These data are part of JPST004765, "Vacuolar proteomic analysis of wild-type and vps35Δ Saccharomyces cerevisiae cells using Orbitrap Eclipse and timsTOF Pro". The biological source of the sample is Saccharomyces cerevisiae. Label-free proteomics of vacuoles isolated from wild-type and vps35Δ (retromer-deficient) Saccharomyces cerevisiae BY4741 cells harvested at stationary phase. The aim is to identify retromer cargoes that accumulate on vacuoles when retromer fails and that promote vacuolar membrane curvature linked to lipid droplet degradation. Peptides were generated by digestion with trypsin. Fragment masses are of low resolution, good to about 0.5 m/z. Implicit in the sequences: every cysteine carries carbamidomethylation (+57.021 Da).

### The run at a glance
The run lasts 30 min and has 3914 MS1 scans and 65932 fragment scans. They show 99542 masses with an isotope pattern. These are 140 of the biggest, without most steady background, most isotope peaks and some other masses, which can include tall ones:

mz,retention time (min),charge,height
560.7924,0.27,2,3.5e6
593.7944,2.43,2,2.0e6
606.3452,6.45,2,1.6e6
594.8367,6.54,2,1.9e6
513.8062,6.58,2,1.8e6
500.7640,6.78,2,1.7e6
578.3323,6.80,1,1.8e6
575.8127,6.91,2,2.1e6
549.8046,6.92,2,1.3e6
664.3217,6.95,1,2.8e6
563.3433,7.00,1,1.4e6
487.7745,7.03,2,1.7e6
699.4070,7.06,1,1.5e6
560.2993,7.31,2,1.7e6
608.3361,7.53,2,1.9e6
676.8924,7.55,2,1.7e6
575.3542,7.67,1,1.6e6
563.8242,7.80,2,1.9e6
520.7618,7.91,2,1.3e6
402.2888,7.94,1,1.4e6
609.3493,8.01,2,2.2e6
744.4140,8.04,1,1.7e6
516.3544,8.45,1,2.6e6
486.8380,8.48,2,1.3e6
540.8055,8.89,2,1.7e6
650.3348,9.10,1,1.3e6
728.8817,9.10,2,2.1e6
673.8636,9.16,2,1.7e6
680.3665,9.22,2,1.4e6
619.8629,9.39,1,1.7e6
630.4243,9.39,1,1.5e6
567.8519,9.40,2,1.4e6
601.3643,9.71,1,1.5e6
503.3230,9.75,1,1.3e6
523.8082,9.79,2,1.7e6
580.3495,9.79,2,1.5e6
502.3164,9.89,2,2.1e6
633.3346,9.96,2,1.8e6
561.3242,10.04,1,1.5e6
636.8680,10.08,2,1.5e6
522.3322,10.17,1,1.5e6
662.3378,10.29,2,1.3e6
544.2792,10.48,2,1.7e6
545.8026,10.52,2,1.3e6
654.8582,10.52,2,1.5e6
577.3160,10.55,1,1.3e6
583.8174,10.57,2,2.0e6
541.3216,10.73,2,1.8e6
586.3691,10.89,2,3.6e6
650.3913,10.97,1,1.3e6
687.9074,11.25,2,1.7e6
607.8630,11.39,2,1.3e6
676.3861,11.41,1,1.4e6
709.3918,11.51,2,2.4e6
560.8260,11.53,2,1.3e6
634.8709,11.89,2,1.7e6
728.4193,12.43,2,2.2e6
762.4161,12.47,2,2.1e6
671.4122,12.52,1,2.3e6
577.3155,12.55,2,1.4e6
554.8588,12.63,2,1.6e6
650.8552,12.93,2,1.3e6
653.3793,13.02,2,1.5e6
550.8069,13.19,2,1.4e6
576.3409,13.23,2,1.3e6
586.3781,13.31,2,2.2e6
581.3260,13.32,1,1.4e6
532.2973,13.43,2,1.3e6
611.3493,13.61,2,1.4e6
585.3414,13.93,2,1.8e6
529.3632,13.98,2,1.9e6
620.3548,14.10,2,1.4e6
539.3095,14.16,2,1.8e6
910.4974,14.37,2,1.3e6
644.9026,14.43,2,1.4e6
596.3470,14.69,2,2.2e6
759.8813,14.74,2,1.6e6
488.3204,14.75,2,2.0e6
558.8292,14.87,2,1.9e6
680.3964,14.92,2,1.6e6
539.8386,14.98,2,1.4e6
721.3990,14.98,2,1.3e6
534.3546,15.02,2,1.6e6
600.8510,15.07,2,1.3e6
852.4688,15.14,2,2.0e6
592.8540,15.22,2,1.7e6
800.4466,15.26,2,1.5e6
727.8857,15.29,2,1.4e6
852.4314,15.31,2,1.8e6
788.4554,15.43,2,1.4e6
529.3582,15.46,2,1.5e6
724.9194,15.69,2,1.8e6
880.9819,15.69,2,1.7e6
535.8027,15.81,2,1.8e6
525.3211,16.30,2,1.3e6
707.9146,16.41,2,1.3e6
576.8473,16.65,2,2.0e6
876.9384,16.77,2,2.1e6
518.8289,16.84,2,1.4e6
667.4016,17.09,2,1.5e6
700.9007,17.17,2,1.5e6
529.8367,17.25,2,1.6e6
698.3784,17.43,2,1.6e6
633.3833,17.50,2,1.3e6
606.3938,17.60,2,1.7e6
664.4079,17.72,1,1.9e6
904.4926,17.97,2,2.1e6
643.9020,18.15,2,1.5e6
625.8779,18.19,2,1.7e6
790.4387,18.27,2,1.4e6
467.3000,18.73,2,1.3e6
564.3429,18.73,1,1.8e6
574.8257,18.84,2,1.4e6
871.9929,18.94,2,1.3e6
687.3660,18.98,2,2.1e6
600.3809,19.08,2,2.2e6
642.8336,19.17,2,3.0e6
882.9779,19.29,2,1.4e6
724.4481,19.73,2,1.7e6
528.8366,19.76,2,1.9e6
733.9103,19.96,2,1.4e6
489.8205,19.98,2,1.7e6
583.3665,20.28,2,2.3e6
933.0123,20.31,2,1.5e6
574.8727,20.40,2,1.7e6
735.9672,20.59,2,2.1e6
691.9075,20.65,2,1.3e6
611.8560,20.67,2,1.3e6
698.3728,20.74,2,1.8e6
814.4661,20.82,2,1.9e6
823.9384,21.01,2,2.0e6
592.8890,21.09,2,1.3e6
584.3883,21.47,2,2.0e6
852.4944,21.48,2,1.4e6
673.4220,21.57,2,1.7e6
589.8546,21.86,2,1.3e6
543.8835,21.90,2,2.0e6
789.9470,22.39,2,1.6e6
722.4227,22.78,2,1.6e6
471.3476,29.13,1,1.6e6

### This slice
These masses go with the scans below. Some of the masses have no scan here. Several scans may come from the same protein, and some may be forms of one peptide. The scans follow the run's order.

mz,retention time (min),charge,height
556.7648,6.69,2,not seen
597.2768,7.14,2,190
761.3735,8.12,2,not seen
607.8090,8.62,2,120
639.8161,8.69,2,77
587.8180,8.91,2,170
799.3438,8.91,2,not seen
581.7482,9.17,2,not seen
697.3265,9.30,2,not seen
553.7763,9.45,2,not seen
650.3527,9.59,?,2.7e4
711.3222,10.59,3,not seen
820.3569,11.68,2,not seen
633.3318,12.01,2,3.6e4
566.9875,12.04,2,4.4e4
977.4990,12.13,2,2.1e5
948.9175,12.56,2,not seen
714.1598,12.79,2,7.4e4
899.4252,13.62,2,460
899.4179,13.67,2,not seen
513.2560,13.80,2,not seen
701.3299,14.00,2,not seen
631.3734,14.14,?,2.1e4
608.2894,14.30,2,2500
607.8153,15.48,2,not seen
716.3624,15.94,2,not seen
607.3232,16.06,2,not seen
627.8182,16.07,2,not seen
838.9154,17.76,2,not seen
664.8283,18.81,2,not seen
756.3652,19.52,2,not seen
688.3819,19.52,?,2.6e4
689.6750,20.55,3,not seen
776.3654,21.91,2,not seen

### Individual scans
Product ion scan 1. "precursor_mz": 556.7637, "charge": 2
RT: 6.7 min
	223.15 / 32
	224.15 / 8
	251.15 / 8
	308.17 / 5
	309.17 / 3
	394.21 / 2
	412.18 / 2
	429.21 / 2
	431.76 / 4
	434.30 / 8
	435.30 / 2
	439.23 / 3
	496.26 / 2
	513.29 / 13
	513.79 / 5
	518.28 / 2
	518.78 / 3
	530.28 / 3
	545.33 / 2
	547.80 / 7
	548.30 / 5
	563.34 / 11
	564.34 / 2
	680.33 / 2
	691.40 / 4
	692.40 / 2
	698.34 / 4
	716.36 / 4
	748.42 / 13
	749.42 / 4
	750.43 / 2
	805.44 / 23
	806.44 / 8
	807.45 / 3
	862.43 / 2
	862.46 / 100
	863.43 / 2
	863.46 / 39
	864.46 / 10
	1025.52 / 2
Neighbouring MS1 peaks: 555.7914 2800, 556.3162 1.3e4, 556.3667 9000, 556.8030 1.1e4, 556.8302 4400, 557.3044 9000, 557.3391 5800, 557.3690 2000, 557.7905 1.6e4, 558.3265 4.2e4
Fragment ions: 805.44 y6, 862.46 y7 +G, 431.76 y7++, 251.15 b2 +LH, 308.17 b3 +G, 223.15 a2, 547.80 precursor-H2O++, 806.44 y6 isotope, 863.43 y7 isotope
Top hit: LHGYTCFSK, about even

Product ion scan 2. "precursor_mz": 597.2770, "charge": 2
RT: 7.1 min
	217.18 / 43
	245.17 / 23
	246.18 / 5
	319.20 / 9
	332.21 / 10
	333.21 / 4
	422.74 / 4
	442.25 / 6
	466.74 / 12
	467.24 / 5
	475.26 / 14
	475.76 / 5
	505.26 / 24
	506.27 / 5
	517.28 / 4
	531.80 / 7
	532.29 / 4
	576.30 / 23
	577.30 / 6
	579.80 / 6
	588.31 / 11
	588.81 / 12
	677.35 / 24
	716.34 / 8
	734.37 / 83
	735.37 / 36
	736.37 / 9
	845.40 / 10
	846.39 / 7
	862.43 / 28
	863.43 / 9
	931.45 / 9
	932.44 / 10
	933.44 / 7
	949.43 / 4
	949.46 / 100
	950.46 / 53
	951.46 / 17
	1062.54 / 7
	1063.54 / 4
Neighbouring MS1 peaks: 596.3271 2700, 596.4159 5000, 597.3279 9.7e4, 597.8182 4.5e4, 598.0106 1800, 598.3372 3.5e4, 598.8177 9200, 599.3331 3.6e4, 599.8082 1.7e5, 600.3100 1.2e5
Fragment ions: 319.20 y3 +GDK, 505.26 y5 +GE, 576.30 y6 +A, 677.35 y7 +T, 734.37 y8 +G, 862.43 y9 +Q, 949.46 y10 +S, 475.26 y10++, 1062.54 y11 +I, 531.80 y11++, 245.17 b2 +MI, 332.21 b3 +S, 517.28 b5 +QG, 932.44 b10, 716.34 y8-H2O, 845.40 y9-NH3, 422.74 y9-H2O++, 931.45 y10-H2O, 442.25 b4-H2O, 217.18 a2, 588.31 precursor-H2O++, 506.27 y5 isotope, 577.30 y6 isotope, 735.37 y8 isotope, 846.39 y9-NH3 isotope, 863.43 y9 isotope, 933.44 b10 isotope, 950.46 y10 isotope, 1063.54 y11 isotope
Top hit: MISQGTAGEGDK, almost certain

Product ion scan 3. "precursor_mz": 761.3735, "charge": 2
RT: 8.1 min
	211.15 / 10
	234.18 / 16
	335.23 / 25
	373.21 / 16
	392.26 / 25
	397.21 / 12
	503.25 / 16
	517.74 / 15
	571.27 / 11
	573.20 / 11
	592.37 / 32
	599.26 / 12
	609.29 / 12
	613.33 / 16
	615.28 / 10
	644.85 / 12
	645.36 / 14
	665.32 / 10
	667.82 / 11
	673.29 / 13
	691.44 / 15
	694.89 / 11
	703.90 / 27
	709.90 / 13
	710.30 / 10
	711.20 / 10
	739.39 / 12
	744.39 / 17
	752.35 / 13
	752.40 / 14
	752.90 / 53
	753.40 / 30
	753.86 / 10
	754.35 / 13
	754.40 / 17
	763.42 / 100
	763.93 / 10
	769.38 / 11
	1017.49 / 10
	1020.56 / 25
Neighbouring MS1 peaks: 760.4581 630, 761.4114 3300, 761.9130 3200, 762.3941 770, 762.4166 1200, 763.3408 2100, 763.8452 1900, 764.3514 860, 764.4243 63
Fragment ions: 234.18 y2 +SK, 335.23 y3 +T, 392.26 y4 +G, 592.37 y6 +SL, 691.44 y7 +V, 1020.56 y10 +NSQ, 703.90 y13++ +KEE, 373.21 b3 +DKE, 1017.49 b9, 644.85 b12++ +LGT, 599.26 b5-NH3, 752.40 precursor-H2O++
Top hit: DKEENSQVSLGTSK, almost certain

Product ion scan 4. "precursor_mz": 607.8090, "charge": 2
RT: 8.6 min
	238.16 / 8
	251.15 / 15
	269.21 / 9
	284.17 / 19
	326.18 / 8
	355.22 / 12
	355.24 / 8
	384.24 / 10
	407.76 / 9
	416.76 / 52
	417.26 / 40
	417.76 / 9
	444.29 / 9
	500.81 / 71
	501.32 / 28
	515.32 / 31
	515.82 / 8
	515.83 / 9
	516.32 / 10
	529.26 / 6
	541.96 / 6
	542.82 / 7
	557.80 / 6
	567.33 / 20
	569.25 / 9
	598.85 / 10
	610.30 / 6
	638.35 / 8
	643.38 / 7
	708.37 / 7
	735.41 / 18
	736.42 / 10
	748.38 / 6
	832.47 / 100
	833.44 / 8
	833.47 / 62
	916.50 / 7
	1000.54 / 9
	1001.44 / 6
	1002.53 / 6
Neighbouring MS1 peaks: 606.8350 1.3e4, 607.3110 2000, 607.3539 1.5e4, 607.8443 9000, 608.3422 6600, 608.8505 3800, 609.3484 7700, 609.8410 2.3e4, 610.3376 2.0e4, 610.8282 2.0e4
Fragment ions: 567.33 y5, 638.35 y6 +A, 735.41 y7 +P, 832.47 y8 +P, 416.76 y8++, 407.76 y8-H2O++, 355.22 a4, 284.17 b3 or y2, 598.85 precursor-H2O++, 736.42 y7 isotope, 833.44 y8 isotope
Top hit: DAPVPPAPEGHK, highly likely

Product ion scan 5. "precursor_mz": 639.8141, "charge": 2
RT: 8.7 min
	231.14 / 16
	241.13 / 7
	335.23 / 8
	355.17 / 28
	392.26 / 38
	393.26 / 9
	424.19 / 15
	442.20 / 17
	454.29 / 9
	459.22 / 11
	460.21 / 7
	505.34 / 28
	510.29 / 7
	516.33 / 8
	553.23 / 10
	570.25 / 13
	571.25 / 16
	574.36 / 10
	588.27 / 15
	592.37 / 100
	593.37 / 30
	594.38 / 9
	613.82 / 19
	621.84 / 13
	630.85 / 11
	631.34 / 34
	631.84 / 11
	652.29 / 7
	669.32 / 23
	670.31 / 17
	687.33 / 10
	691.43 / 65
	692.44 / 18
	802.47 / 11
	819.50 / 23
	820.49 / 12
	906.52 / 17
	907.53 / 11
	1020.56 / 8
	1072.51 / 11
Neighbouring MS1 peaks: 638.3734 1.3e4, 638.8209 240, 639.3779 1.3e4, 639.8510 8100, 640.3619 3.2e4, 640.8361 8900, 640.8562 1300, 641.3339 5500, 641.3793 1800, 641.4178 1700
Compared with scan 3, the neutral mass is about 243.12 Da lighter. The peaks in common include scan 3's y3, y4, y6, y7 and y10.
Fragment ions: 335.23 y3 +TSK, 392.26 y4 +G, 505.34 y5 +L, 592.37 y6 +S, 691.43 y7 +V, 819.50 y8 +Q, 906.52 y9 +S, 1020.56 y10 +N, 460.21 b4, 588.27 b5 +Q, 687.33 b6 +V, 574.36 y6-H2O, 802.47 y8-NH3, 241.13 b2-H2O, 355.17 b3-H2O, 442.20 b4-H2O, 570.25 b5-H2O, 571.25 b5-NH3, 669.32 b6-H2O, 231.14 a2, 630.85 precursor-H2O++, 393.26 y4 isotope, 593.37 y6 isotope, 692.44 y7 isotope, 820.49 y8 isotope, 907.53 y9 isotope
Top hit: EENSQVSLGTSK, almost certain

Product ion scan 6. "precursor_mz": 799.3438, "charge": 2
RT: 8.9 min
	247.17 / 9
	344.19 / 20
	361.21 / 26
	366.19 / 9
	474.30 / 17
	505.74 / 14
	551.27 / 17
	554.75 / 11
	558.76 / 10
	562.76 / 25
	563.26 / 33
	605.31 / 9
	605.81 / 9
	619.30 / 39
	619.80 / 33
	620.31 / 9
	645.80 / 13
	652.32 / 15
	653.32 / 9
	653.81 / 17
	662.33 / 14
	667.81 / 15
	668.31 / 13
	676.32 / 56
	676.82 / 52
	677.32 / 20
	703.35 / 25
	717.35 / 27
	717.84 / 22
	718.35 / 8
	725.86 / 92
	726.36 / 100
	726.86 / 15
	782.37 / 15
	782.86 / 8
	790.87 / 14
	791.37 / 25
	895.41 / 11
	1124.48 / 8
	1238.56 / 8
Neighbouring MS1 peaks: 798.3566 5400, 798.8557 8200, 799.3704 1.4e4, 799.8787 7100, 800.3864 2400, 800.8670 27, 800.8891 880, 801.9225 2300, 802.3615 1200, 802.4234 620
Fragment ions: no assignments
Top hit: unassigned

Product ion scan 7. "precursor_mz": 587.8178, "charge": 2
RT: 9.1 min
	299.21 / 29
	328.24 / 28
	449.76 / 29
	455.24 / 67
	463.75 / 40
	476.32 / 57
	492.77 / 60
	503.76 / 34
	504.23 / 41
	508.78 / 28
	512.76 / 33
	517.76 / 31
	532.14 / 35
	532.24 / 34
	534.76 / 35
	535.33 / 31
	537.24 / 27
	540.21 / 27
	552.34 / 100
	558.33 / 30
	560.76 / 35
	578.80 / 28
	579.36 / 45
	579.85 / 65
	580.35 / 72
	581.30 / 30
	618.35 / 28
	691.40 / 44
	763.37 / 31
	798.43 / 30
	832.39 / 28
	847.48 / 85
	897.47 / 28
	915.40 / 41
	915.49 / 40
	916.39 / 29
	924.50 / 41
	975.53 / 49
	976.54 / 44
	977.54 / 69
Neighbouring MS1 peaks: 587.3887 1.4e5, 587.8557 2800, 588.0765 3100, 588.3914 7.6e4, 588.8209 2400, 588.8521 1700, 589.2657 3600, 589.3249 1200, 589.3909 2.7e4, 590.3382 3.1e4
Fragment ions: 476.32 y4, 847.48 y7 +EEL, 975.53 y8 +Q, 552.34 y9++ +K, 328.24 b3 +AKQ, 915.40 b8, 897.47 b8-H2O, 578.80 precursor-H2O++
Top hit: AKQEELESLK, almost certain

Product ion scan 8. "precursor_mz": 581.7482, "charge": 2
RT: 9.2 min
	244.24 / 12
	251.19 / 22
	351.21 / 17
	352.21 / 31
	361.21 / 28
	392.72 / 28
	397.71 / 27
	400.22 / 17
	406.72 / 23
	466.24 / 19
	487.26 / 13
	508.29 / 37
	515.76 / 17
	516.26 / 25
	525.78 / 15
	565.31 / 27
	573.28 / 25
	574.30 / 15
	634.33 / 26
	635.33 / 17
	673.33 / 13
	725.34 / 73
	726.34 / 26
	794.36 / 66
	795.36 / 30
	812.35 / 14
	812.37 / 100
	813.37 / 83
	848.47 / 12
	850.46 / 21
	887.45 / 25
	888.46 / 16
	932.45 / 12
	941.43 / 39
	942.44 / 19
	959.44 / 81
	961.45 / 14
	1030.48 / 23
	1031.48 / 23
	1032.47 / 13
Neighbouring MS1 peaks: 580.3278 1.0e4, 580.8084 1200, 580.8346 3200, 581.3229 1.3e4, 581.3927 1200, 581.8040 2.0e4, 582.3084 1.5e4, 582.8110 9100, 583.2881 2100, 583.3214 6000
Fragment ions: 351.21 y3 +FAN, 251.19 b2 +LH, 508.29 b5 +GAE, 565.31 b6 +G, 725.34 b7 +C, 812.37 b8 +S, 406.72 b8++, 959.44 b9 +F, 1030.48 b10 +A, 515.76 b10++, 361.21 b4-H2O, 794.36 b8-H2O, 941.43 b9-H2O, 726.34 b7 isotope, 795.36 b8-H2O isotope, 942.44 b9-H2O isotope
Top hit: LHGAEGCSFAN, almost certain

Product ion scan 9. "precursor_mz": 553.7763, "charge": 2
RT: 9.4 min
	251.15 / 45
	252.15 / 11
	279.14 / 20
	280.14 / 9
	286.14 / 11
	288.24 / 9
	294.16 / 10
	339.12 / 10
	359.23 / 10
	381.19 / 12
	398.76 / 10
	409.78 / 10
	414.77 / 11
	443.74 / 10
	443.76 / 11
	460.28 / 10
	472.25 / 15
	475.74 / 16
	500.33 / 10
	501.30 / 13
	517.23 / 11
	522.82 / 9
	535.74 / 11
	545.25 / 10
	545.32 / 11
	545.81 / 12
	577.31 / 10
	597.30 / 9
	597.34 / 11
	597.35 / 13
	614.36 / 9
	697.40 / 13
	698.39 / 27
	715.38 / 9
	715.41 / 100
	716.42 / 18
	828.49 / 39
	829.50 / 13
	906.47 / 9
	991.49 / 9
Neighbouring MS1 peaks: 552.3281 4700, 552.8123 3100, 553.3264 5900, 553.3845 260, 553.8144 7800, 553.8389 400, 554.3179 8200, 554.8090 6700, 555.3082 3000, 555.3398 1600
Fragment ions: 500.33 y4, 614.36 y5 +N, 715.41 y6 +T, 828.49 y7 +L, 414.77 y7++, 991.49 y8 +Y, 279.14 b2 +DY, 597.35 y5-NH3, 697.40 y6-H2O, 698.39 y6-NH3, 251.15 a2, 716.42 y6 isotope, 829.50 y7 isotope
Top hit: DYLTNQQPK, almost certain

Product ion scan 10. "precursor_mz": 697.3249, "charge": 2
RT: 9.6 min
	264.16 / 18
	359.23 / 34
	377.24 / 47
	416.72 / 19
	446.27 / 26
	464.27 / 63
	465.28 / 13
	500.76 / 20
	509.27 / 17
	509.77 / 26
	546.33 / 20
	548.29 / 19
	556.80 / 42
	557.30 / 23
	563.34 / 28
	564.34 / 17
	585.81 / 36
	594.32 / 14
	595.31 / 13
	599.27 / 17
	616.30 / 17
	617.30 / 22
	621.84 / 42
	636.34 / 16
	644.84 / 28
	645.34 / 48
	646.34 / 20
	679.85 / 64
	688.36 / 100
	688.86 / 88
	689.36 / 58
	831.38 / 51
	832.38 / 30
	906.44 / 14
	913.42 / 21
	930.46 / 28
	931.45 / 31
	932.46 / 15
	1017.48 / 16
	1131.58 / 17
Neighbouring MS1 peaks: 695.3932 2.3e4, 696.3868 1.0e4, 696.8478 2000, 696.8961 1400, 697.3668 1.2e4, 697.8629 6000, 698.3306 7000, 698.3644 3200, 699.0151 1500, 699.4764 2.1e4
Compared with scan 3, this peptide measures about 128.10 Da lighter. Shared peaks include scan 3's b9 and b12++. Shifted by that mass: that scan's y4 to 264.16 (y3 here), y6 to 464.27 (y5 here), y7 to 563.34 (y6 here).
Fragment ions: 264.16 y3 +GTS, 377.24 y4 +L, 464.27 y5 +S, 563.34 y6 +V, 616.30 b5, 831.38 b7 +SQ, 930.46 b8 +V, 1017.48 b9 +S, 509.27 b9++, 594.32 b11++ +LG, 644.84 b12++ +T, 359.23 y4-H2O, 446.27 y5-H2O, 599.27 b5-NH3, 913.42 b8-NH3, 688.36 precursor-H2O++, 465.28 y5 isotope, 832.38 b7 isotope
Top hit: DKEENSQVSLGTS, almost certain

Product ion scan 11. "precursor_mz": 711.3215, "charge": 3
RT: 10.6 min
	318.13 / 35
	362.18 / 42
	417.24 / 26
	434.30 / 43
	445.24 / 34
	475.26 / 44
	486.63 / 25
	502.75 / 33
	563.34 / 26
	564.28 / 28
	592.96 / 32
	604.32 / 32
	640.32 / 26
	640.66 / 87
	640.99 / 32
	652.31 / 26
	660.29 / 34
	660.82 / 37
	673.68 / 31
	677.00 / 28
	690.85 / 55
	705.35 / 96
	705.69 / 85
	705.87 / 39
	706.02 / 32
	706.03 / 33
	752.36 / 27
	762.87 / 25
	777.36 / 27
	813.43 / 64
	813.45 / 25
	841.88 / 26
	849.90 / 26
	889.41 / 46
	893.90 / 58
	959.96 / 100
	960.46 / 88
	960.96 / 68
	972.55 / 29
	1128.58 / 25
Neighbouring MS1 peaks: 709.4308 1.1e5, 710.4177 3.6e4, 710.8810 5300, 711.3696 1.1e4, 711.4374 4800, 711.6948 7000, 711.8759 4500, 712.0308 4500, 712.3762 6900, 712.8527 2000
Fragment ions: 434.30 y4, 563.34 y5 +E, 813.43 y7 +SY, 1128.58 y10 +SDL, 690.85 y12++ +HD, 762.87 y14++ +SG, 592.96 y16+++ +HD, 959.96 y18++ +AA, 640.66 y18+++, 673.68 y19+++ +V, 752.36 b8, 889.41 b9 +H, 445.24 b9++, 502.75 b10++ +D, 660.29 b13++ +SDL, 849.90 b16++ +SYE, 417.24 y4-NH3, 475.26 b5-H2O, 705.35 precursor-H2O+++
Top hit: NVAAHDSGHDSDLSYESLSK, highly likely

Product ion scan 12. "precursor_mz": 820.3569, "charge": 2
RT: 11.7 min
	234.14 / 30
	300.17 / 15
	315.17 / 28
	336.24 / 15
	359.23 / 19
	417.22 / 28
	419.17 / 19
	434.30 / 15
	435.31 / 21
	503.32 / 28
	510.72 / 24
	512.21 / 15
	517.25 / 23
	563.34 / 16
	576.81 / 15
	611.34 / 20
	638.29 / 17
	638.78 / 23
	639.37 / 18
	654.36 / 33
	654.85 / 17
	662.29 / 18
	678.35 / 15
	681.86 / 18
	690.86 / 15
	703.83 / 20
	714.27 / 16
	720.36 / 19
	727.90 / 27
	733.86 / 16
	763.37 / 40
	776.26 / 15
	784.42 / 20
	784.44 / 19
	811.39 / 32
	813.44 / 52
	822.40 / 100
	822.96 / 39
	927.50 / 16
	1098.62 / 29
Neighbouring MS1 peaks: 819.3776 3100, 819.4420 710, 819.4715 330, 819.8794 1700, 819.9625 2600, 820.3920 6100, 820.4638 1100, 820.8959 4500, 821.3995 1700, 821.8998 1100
Relative to scan 11, the neutral mass is about 492.24 Da lighter. The peaks in common include scan 11's y4, y5, y7 and y12++.
Fragment ions: 234.14 y2 +SK, 434.30 y4 +SL, 563.34 y5 +E, 813.44 y7 +SY, 690.86 y12++, 512.21 b5, 714.27 b7 +SD, 417.22 y4-NH3, 811.39 precursor-H2O++
Top hit: DSGHDSDLSYESLSK, almost certain

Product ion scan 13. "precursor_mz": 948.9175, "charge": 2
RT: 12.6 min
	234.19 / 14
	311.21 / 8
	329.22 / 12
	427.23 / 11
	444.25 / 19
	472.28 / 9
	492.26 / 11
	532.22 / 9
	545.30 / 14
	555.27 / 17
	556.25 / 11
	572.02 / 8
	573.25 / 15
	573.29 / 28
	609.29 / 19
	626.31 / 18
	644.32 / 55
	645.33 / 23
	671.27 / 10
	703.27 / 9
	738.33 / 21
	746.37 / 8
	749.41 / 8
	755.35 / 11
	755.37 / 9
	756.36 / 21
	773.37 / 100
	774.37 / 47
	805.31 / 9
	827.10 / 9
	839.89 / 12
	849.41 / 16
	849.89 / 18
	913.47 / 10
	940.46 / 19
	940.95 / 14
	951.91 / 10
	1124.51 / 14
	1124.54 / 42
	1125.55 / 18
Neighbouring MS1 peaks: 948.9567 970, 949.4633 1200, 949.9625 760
Fragment ions: 234.19 y2 +SK, 749.41 y7, 1124.54 y10 +PYD, 329.22 b3 +SLQ, 444.25 b4 +D, 573.29 b5 +E, 644.32 b6 +A, 773.37 b7 +E, 311.21 b3-H2O, 427.23 b4-NH3, 555.27 b5-H2O, 626.31 b6-H2O, 755.35 b7-H2O, 756.36 b7-NH3, 545.30 a5, 774.37 b7 isotope, 1125.55 y10 isotope
Top hit: SLQDEAEPYDSDEAISK, highly likely

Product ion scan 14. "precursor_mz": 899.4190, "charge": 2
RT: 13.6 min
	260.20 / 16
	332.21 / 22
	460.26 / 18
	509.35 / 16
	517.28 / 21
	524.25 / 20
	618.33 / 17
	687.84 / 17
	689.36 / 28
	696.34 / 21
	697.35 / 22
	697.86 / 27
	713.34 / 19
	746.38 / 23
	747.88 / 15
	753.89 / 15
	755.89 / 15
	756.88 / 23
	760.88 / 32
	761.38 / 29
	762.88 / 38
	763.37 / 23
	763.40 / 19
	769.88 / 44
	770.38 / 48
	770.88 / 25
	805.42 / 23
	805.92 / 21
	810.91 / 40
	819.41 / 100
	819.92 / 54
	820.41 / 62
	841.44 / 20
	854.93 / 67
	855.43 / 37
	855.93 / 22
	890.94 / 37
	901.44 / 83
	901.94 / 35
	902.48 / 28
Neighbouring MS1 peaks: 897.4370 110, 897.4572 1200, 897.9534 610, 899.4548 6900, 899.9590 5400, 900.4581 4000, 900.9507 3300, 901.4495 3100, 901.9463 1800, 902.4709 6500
Fragment ions: 260.20 y3 +VAA, 332.21 b3 +MIS, 460.26 b4 +Q, 517.28 b5 +G, 618.33 b6 +T, 689.36 b7 +A, 746.38 b8 +G, 769.88 b15++, 819.41 b16++ +V, 854.93 b17++ +A
Top hit: MISQGTAGEGDKDTFVAA, almost certain

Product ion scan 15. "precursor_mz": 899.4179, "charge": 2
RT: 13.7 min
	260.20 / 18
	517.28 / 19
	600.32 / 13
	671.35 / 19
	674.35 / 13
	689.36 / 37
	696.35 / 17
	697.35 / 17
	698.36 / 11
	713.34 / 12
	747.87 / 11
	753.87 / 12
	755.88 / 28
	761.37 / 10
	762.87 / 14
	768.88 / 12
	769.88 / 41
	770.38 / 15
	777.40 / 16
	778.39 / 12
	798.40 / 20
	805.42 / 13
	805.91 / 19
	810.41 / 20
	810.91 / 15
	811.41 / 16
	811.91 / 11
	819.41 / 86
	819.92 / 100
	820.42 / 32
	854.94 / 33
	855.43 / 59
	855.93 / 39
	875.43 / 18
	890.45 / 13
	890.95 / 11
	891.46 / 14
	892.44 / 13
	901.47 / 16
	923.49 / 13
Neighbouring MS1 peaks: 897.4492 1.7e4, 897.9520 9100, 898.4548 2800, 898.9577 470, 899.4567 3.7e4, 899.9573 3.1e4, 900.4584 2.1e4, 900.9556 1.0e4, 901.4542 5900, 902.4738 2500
The same precursor as scan 14 and at about the same time. The peaks in common include that scan's b5, b7, b15++, b16++, b17++ and y3.
Fragment ions: 260.20 y3 +VAA, 923.49 y9, 777.40 y16++, 517.28 b5, 689.36 b7 +TA, 875.43 b9 +GE, 769.88 b15++, 819.41 b16++ +V, 854.94 b17++ +A, 600.32 b6-H2O, 671.35 b7-H2O, 890.45 precursor-H2O++
Top hit: MISQGTAGEGDKDTFVAA, highly likely

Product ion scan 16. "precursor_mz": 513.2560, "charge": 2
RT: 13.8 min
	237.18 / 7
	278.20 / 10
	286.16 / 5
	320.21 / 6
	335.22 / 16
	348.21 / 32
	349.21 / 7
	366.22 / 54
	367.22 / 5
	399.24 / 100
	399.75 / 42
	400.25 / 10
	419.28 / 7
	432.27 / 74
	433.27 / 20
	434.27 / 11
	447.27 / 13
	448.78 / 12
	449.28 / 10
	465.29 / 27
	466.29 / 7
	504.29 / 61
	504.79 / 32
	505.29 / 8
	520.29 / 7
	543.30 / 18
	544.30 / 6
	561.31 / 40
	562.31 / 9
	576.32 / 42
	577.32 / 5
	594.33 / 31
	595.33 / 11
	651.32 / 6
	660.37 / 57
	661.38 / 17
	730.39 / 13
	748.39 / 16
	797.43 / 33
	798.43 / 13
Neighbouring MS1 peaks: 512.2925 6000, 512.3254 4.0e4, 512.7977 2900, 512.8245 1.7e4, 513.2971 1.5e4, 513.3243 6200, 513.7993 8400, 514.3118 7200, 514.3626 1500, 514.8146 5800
Fragment ions: 278.20 y2 +MK, 335.22 y3 +G, 432.27 y4 +P, 561.31 y5 +E, 660.37 y6 +V, 797.43 y7 +H, 399.24 y7++, 448.78 y8++ +V, 366.22 b3 +EVH, 465.29 b4 +V, 594.33 b5 +E, 748.39 b7 +PG, 543.30 y5-H2O, 348.21 b3-H2O, 447.27 b4-H2O, 576.32 b5-H2O, 730.39 b7-H2O, 504.29 precursor-H2O++, 367.22 b3 isotope, 433.27 y4 isotope, 466.29 b4 isotope, 562.31 y5 isotope, 595.33 b5 isotope, 661.38 y6 isotope, 798.43 y7 isotope
Top hit: EVHVEPGMK, almost certain

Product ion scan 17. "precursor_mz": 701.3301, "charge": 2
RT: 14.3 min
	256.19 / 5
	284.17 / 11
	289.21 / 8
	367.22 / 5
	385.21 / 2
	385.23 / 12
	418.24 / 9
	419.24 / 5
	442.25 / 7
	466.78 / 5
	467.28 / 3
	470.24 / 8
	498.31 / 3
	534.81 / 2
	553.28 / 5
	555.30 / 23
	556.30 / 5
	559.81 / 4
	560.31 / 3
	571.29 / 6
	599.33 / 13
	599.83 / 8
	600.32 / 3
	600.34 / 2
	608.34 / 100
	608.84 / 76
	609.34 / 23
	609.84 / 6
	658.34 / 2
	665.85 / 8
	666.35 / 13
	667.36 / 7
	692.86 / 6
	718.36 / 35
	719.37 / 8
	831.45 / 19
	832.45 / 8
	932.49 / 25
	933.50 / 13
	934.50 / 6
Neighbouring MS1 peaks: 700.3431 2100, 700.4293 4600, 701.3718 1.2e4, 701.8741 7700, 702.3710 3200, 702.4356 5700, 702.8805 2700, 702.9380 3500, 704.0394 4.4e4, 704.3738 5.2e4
Fragment ions: 289.21 y2 +NR, 418.24 y3 +E, 555.30 y4 +H, 718.36 y5 +Y, 831.45 y6 +L, 932.49 y7 +T, 466.78 y7++, 559.81 y8++ +W, 608.34 y9++ +P, 665.85 y10++ +D, 284.17 b3 +ADP, 470.24 b4 +W, 571.29 b5 +T, 599.33 y9-H2O++, 553.28 b5-H2O, 666.35 b6-H2O, 256.19 a3, 442.25 a4, 556.30 y4 isotope, 667.36 b6-H2O isotope, 719.37 y5 isotope, 832.45 y6 isotope, 933.50 y7 isotope
Top hit: ADPWTLYHENR, almost certain

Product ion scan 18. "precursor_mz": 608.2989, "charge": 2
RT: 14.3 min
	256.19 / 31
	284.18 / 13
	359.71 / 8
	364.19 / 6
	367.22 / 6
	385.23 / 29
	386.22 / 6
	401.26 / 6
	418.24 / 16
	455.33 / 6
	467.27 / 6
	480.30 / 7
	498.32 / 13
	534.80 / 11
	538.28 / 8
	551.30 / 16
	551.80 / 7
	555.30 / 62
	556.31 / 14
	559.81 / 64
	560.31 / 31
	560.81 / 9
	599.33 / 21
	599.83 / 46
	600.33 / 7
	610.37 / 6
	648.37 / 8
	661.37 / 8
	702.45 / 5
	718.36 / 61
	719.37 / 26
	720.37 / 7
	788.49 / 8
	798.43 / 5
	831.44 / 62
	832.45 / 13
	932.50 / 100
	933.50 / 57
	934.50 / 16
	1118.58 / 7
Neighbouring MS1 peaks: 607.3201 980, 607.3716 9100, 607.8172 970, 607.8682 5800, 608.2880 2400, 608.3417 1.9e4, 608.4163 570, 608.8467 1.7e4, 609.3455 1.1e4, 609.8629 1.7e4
Relative to scan 17, the neutral mass is about 186.06 Da lighter. The peaks in common include scan 17's y3, y4, y5, y6, y7 and y8++. Shifted by that mass: that scan's b4 to 284.18 (b2 here), b5 to 385.23 (b3 here).
Fragment ions: 418.24 y3 +ENR, 555.30 y4 +H, 718.36 y5 +Y, 359.71 y5++, 831.44 y6 +L, 932.50 y7 +T, 1118.58 y8 +W, 559.81 y8++, 284.18 b2 +PW, 385.23 b3 +T, 498.32 b4 +L, 661.37 b5 +Y, 798.43 b6 +H, 401.26 y3-NH3, 538.28 y4-NH3, 367.22 b3-H2O, 480.30 b4-H2O, 256.19 a2, 599.33 precursor-H2O++, 386.22 b3 isotope, 556.31 y4 isotope, 719.37 y5 isotope, 832.45 y6 isotope, 933.50 y7 isotope
Top hit: PWTLYHENR, almost certain

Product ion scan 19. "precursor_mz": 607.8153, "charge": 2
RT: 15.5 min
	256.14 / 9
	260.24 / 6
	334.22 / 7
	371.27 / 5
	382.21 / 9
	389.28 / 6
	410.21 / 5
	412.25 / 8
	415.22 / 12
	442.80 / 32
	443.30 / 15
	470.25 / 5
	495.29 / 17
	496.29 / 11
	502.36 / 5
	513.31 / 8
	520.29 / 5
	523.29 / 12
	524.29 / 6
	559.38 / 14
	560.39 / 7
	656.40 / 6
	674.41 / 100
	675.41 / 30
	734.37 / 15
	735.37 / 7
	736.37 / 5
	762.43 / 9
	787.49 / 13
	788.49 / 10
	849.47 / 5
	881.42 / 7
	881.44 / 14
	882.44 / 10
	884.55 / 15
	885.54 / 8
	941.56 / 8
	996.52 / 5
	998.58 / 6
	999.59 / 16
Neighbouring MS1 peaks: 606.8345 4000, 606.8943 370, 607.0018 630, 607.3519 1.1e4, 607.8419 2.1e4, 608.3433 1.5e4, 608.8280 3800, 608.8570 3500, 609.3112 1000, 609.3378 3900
Fragment ions: 260.24 y2 +IK, 389.28 y3 +E, 502.36 y4 +I, 559.38 y5 +G, 674.41 y6 +N[+0.9840], 787.49 y7 +L, 884.55 y8 +P, 442.80 y8++, 941.56 y9 +G, 998.58 y10 +G, 371.27 y3-H2O, 256.14 b3-H2O, 410.21 b5-H2O, 523.29 b6-H2O, 513.31 a6, 560.39 y5 isotope, 675.41 y6 isotope, 885.54 y8 isotope
Top hit: ESGGPLN[+0.9840]GIEIK, almost certain

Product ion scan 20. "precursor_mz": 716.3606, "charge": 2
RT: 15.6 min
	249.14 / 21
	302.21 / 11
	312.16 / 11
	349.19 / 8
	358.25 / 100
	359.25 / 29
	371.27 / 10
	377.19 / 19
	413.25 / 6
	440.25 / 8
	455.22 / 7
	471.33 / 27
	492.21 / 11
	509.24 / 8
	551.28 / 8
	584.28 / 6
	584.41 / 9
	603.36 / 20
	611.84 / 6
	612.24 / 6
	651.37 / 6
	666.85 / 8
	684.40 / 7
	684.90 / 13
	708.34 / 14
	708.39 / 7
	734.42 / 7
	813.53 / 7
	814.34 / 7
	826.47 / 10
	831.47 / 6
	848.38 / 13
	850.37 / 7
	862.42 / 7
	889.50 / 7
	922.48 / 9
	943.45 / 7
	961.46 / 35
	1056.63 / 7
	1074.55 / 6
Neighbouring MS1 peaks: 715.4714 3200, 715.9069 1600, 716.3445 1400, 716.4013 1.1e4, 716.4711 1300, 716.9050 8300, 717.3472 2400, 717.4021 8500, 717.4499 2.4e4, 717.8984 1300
Fragment ions: 358.25 y3 +PNK, 471.33 y4 +I, 584.41 y5 +L, 249.14 b2 +TM[+15.9949], 377.19 b3 +Q, 492.21 b4 +D, 848.38 b7 +QLD, 961.46 b8 +L, 1074.55 b9 +I, 922.48 y8-H2O, 603.36 b5-NH3, 831.47 b7-NH3, 943.45 b8-H2O, 1056.63 b9-H2O, 349.19 a3, 708.34 precursor-NH3++
Top hit: TM[+15.9949]QDQLDLIPNK, almost certain

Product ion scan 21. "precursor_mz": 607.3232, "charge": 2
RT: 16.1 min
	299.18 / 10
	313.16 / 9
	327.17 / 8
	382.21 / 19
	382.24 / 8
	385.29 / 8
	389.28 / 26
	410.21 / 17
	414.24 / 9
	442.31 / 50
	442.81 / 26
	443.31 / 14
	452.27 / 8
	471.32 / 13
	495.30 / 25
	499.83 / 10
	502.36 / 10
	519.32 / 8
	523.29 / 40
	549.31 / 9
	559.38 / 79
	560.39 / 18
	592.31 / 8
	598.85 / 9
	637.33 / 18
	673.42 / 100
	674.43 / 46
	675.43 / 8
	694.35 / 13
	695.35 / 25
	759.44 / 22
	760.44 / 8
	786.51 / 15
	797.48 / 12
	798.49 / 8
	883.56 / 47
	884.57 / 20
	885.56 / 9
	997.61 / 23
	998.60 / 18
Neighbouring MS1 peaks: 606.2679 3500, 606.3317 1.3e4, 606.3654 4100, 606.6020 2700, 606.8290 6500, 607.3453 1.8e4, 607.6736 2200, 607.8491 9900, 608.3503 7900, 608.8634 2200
Relative to scan 19, this peptide measures about 0.98 Da lighter. Recurring here: scan 19's y3, y4, y5 and y8++.
Fragment ions: 389.28 y3 +EIK, 502.36 y4 +I, 559.38 y5 +G, 673.42 y6 +N, 786.51 y7 +L, 883.56 y8 +P, 442.31 y8++, 997.61 y10 +GG, 313.16 b4-H2O, 410.21 b5-H2O, 523.29 b6-H2O, 637.33 b7-H2O, 694.35 b8-H2O, 695.35 b8-NH3, 797.48 a9, 560.39 y5 isotope, 674.43 y6 isotope, 884.57 y8 isotope, 998.60 y10 isotope
Top hit: ESGGPLNGIEIK, almost certain

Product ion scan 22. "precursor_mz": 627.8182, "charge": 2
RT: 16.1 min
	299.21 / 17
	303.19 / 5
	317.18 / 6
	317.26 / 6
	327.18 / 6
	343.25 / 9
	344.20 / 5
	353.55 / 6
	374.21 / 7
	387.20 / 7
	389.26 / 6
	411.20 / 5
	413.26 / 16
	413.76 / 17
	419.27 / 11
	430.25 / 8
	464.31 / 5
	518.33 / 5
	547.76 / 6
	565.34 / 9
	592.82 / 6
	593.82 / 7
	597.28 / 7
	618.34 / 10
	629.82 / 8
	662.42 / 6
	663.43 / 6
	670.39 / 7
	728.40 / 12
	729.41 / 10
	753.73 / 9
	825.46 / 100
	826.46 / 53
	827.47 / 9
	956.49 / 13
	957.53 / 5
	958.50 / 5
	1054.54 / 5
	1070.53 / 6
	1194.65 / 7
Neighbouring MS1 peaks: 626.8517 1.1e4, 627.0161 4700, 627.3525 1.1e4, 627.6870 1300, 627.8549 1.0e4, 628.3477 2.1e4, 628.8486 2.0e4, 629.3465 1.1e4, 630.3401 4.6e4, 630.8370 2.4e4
Fragment ions: 565.34 y4, 728.40 y5 +Y, 825.46 y6 +P, 956.49 y7 +M, 1070.53 y8 +N, 299.21 b3 +ALN, 430.25 b4 +M, 413.26 b4-NH3, 662.42 a6, 826.46 y6 isotope, 957.53 y7 isotope
Top hit: ALNMPYYQVR, almost certain

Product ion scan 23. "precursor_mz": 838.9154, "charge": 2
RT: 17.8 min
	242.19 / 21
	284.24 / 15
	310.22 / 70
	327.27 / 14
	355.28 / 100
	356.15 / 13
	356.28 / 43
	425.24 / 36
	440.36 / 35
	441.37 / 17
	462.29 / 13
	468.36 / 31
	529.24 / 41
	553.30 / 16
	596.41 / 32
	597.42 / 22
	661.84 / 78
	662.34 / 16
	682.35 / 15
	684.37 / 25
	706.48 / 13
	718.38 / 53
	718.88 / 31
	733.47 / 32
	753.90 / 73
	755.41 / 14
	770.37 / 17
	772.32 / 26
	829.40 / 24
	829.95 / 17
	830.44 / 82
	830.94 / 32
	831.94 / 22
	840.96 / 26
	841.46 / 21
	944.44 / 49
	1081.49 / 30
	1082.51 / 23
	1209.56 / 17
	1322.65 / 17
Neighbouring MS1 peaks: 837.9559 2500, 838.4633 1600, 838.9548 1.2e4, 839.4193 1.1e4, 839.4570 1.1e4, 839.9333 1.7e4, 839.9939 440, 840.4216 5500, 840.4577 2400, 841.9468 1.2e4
Fragment ions: 310.22 y2 +YK, 425.24 y3 +D, 553.30 y4 +Q, 682.35 y5 +E, 829.40 y6 +F, 944.44 y7 +D, 1081.49 y8 +H, 1209.56 y9 +Q, 1322.65 y10 +L, 661.84 y10++, 718.38 y11++ +L, 753.90 y12++ +A, 242.19 b3 +GLA, 355.28 b4 +L, 468.36 b5 +L, 596.41 b6 +Q, 733.47 b7 +H, 684.37 b12++, 327.27 a4, 440.36 a5, 829.95 precursor-H2O++, 356.15 b4 isotope, 1082.51 y8 isotope
Top hit: GLALLQHDFEQDYK, almost certain

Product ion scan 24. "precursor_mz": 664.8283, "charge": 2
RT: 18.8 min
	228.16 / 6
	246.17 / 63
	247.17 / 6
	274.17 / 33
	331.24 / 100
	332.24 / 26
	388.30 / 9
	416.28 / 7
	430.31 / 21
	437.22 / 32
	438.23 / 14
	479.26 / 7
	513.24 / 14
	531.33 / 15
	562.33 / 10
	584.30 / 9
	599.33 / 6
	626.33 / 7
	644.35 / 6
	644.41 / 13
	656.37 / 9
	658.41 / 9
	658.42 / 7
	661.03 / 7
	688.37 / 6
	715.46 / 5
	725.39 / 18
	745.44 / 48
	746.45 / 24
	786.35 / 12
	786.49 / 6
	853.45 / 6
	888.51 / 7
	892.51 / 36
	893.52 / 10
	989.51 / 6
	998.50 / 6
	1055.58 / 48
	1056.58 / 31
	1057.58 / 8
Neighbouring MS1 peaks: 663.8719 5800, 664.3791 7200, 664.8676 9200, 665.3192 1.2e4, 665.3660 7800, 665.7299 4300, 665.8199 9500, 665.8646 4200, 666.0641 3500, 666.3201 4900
Fragment ions: 331.24 y3 +PSK, 430.31 y4 +V, 658.41 y6 +DI, 745.44 y7 +S, 892.51 y8 +F, 1055.58 y9 +Y, 274.17 b2 +CI, 437.22 b3 +Y, 584.30 b4 +F, 786.35 b6 +SD, 998.50 b8 +IV, 246.17 a2, 746.45 y7 isotope, 893.52 y8 isotope, 1056.58 y9 isotope
Top hit: CIYFSDIVPSK, almost certain

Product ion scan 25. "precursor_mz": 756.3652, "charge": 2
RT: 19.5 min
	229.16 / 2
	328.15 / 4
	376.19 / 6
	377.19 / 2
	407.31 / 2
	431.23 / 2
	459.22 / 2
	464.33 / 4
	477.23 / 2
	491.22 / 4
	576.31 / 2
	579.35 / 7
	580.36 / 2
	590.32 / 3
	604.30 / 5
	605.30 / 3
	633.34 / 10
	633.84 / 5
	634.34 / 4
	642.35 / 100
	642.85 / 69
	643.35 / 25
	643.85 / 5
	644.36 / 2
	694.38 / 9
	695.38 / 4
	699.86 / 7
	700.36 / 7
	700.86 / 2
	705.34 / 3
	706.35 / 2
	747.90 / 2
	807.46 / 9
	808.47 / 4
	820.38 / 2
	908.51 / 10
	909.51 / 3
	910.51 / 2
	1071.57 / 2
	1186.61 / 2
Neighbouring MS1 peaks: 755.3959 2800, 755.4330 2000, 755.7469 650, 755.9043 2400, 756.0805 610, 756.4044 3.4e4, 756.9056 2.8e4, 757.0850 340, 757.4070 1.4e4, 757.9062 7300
Fragment ions: 407.31 y3 +FLK, 464.33 y4 +G, 579.35 y5 +N[+0.9840], 694.38 y6 +D, 807.46 y7 +L, 908.51 y8 +T, 1071.57 y9 +Y, 642.35 y11++ +PD, 699.86 y12++ +D, 229.16 b2 +LD, 604.30 b5 +PDY, 705.34 b6 +T, 633.34 y11-H2O++, 580.36 y5 isotope, 695.38 y6 isotope, 706.35 b6 isotope, 808.47 y7 isotope, 909.51 y8 isotope
Top hit: LDPDYTLDN[+0.9840]GFLK, almost certain

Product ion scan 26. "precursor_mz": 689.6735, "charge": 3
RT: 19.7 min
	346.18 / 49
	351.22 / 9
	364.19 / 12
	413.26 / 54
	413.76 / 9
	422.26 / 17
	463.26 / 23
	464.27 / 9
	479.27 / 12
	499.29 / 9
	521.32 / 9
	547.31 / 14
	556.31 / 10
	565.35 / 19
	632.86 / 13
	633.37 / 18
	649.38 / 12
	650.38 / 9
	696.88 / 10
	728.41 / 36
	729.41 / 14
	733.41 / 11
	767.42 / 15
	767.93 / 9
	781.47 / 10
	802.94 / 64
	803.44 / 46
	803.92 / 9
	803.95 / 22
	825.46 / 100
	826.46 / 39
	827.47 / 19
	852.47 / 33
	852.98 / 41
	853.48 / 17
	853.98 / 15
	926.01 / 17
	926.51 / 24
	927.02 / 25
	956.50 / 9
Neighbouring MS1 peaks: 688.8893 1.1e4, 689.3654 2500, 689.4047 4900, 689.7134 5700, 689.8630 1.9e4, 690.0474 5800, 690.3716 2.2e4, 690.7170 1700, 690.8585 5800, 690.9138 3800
Relative to scan 22, this peptide measures about 812.38 Da heavier. Shared peaks include scan 22's y4, y5, y6 and y7.
Fragment ions: 565.35 y4, 728.41 y5 +Y, 825.46 y6 +P, 413.26 y6++, 956.50 y7 +M, 767.42 y13++, 802.94 y14++ +A, 852.47 y15++ +V, 926.01 y16++ +F, 364.19 b3 +DTF, 463.26 b4 +V, 499.29 b10++, 556.31 b11++ +N, 346.18 b3-H2O, 547.31 y4-H2O or b11-H2O++, 464.27 b4 isotope, 729.41 y5 isotope, 826.46 y6 isotope
Top hit: DTFVAAAHALNMPYYQVR, almost certain

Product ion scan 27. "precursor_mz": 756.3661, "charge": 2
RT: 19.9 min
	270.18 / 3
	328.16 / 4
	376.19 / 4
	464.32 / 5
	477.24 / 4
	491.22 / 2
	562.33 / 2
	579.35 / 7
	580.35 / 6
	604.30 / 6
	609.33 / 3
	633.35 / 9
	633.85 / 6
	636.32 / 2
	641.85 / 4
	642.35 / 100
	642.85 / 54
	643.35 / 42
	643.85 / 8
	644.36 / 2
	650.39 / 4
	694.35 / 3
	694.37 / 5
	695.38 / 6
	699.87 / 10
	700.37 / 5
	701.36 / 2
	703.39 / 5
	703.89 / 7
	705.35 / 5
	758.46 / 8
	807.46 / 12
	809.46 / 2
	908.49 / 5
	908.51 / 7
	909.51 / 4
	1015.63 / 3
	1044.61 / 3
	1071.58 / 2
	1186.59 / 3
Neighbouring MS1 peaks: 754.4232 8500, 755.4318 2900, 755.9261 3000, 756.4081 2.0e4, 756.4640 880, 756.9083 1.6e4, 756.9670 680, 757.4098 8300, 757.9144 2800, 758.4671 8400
The same precursor as scan 25 and at about the same time. The peaks in common include that scan's y4, y5, y6, y7, y8, y9, y11++ and y12++.
Fragment ions: 464.32 y4, 579.35 y5 +N[+0.9840], 694.37 y6 +D, 807.46 y7 +L, 908.51 y8 +T, 1071.58 y9 +Y, 1186.59 y10 +D, 642.35 y11++ +P, 699.87 y12++ +D, 604.30 b5, 705.35 b6 +T, 562.33 y5-NH3, 633.35 y11-H2O++, 909.51 y8 isotope
Top hit: LDPDYTLDN[+0.9840]GFLK, almost certain

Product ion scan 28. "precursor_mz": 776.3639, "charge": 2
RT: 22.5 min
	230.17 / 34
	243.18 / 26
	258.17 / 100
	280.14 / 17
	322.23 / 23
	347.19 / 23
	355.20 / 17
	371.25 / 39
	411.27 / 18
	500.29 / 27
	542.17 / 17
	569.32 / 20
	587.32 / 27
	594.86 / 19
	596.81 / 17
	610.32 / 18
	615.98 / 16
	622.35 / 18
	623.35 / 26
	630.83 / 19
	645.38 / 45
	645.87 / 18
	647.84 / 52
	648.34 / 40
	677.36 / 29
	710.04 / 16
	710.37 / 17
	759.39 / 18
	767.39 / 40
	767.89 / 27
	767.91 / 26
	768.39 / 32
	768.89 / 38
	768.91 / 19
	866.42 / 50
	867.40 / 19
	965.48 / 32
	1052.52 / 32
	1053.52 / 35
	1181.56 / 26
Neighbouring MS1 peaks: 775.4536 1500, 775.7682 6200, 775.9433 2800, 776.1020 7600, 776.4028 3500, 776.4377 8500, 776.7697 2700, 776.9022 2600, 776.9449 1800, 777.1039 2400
Fragment ions: 322.23 y2 +RF, 622.35 y4 +NW, 866.42 y6 +DE, 965.48 y7 +V, 1052.52 y8 +S, 1181.56 y9 +E, 647.84 y10++ +I, 258.17 b2 +WA, 371.25 b3 +I, 500.29 b4 +E, 587.32 b5 +S, 569.32 b5-H2O, 230.17 a2, 767.39 precursor-H2O++, 867.40 y6 isotope
Top hit: WAIESVDENWRF, almost certain

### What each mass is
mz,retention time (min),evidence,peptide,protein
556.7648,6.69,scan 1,LHGYTCFSK (uncertain),"SET2, if the peptide is right"
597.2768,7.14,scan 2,MISQGTAGEGDK,MNN5
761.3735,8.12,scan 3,DKEENSQVSLGTSK,TOP1
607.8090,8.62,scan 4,DAPVPPAPEGHK,TOP1
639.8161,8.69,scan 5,EENSQVSLGTSK,TOP1
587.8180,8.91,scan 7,AKQEELESLK,SET2
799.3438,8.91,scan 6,unknown,-
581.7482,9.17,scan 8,LHGAEGCSFAN,MNN5
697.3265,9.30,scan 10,DKEENSQVSLGTS,TOP1
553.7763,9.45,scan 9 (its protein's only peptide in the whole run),DYLTNQQPK,CSE2 (rests on one peptide)
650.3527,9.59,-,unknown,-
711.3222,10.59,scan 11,NVAAHDSGHDSDLSYESLSK,MNN5
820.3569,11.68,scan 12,DSGHDSDLSYESLSK,MNN5
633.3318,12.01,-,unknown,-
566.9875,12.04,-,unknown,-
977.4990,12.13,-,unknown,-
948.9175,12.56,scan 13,SLQDEAEPYDSDEAISK,TOP1
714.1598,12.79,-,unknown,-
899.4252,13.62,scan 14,MISQGTAGEGDKDTFVAA,MNN5
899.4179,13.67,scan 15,MISQGTAGEGDKDTFVAA,MNN5
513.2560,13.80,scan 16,EVHVEPGMK,YDJ1
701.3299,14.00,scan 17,ADPWTLYHENR,MNN5
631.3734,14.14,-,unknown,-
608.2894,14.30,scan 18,PWTLYHENR,MNN5
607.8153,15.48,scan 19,ESGGPLN[+0.9840]GIEIK,TOP1
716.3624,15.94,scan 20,TM[+15.9949]QDQLDLIPNK,TOP1
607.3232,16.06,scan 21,ESGGPLNGIEIK,TOP1
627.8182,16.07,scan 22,ALNMPYYQVR,MNN5
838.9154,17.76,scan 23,GLALLQHDFEQDYK,MNN5
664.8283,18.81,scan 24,CIYFSDIVPSK,MNN5
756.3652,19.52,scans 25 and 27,LDPDYTLDN[+0.9840]GFLK,MNN5
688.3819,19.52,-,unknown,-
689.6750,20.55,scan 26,DTFVAAAHALNMPYYQVR,MNN5
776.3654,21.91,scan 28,WAIESVDENWRF,TOP1

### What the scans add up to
- Scans 2, 8, 11, 12, 14, 15, 17, 18, 22, 23, 24, 25, 26 and 27: 12 peptides of Alpha-1,2-mannosyltransferase MNN5 (MNN5, P46982). These scans cover residues 78-108, 206-216, 380-409, 426-439, 458-470 and 493-503 of its 586 residues.
- Scans 3, 4, 5, 10, 13, 19, 20, 21 and 28: 8 peptides of DNA topoisomerase 1 (TOP1, P04786). These scans cover residues 39-55, 216-227, 321-332, 524-535, 711-724 and 758-769 of its 769 residues.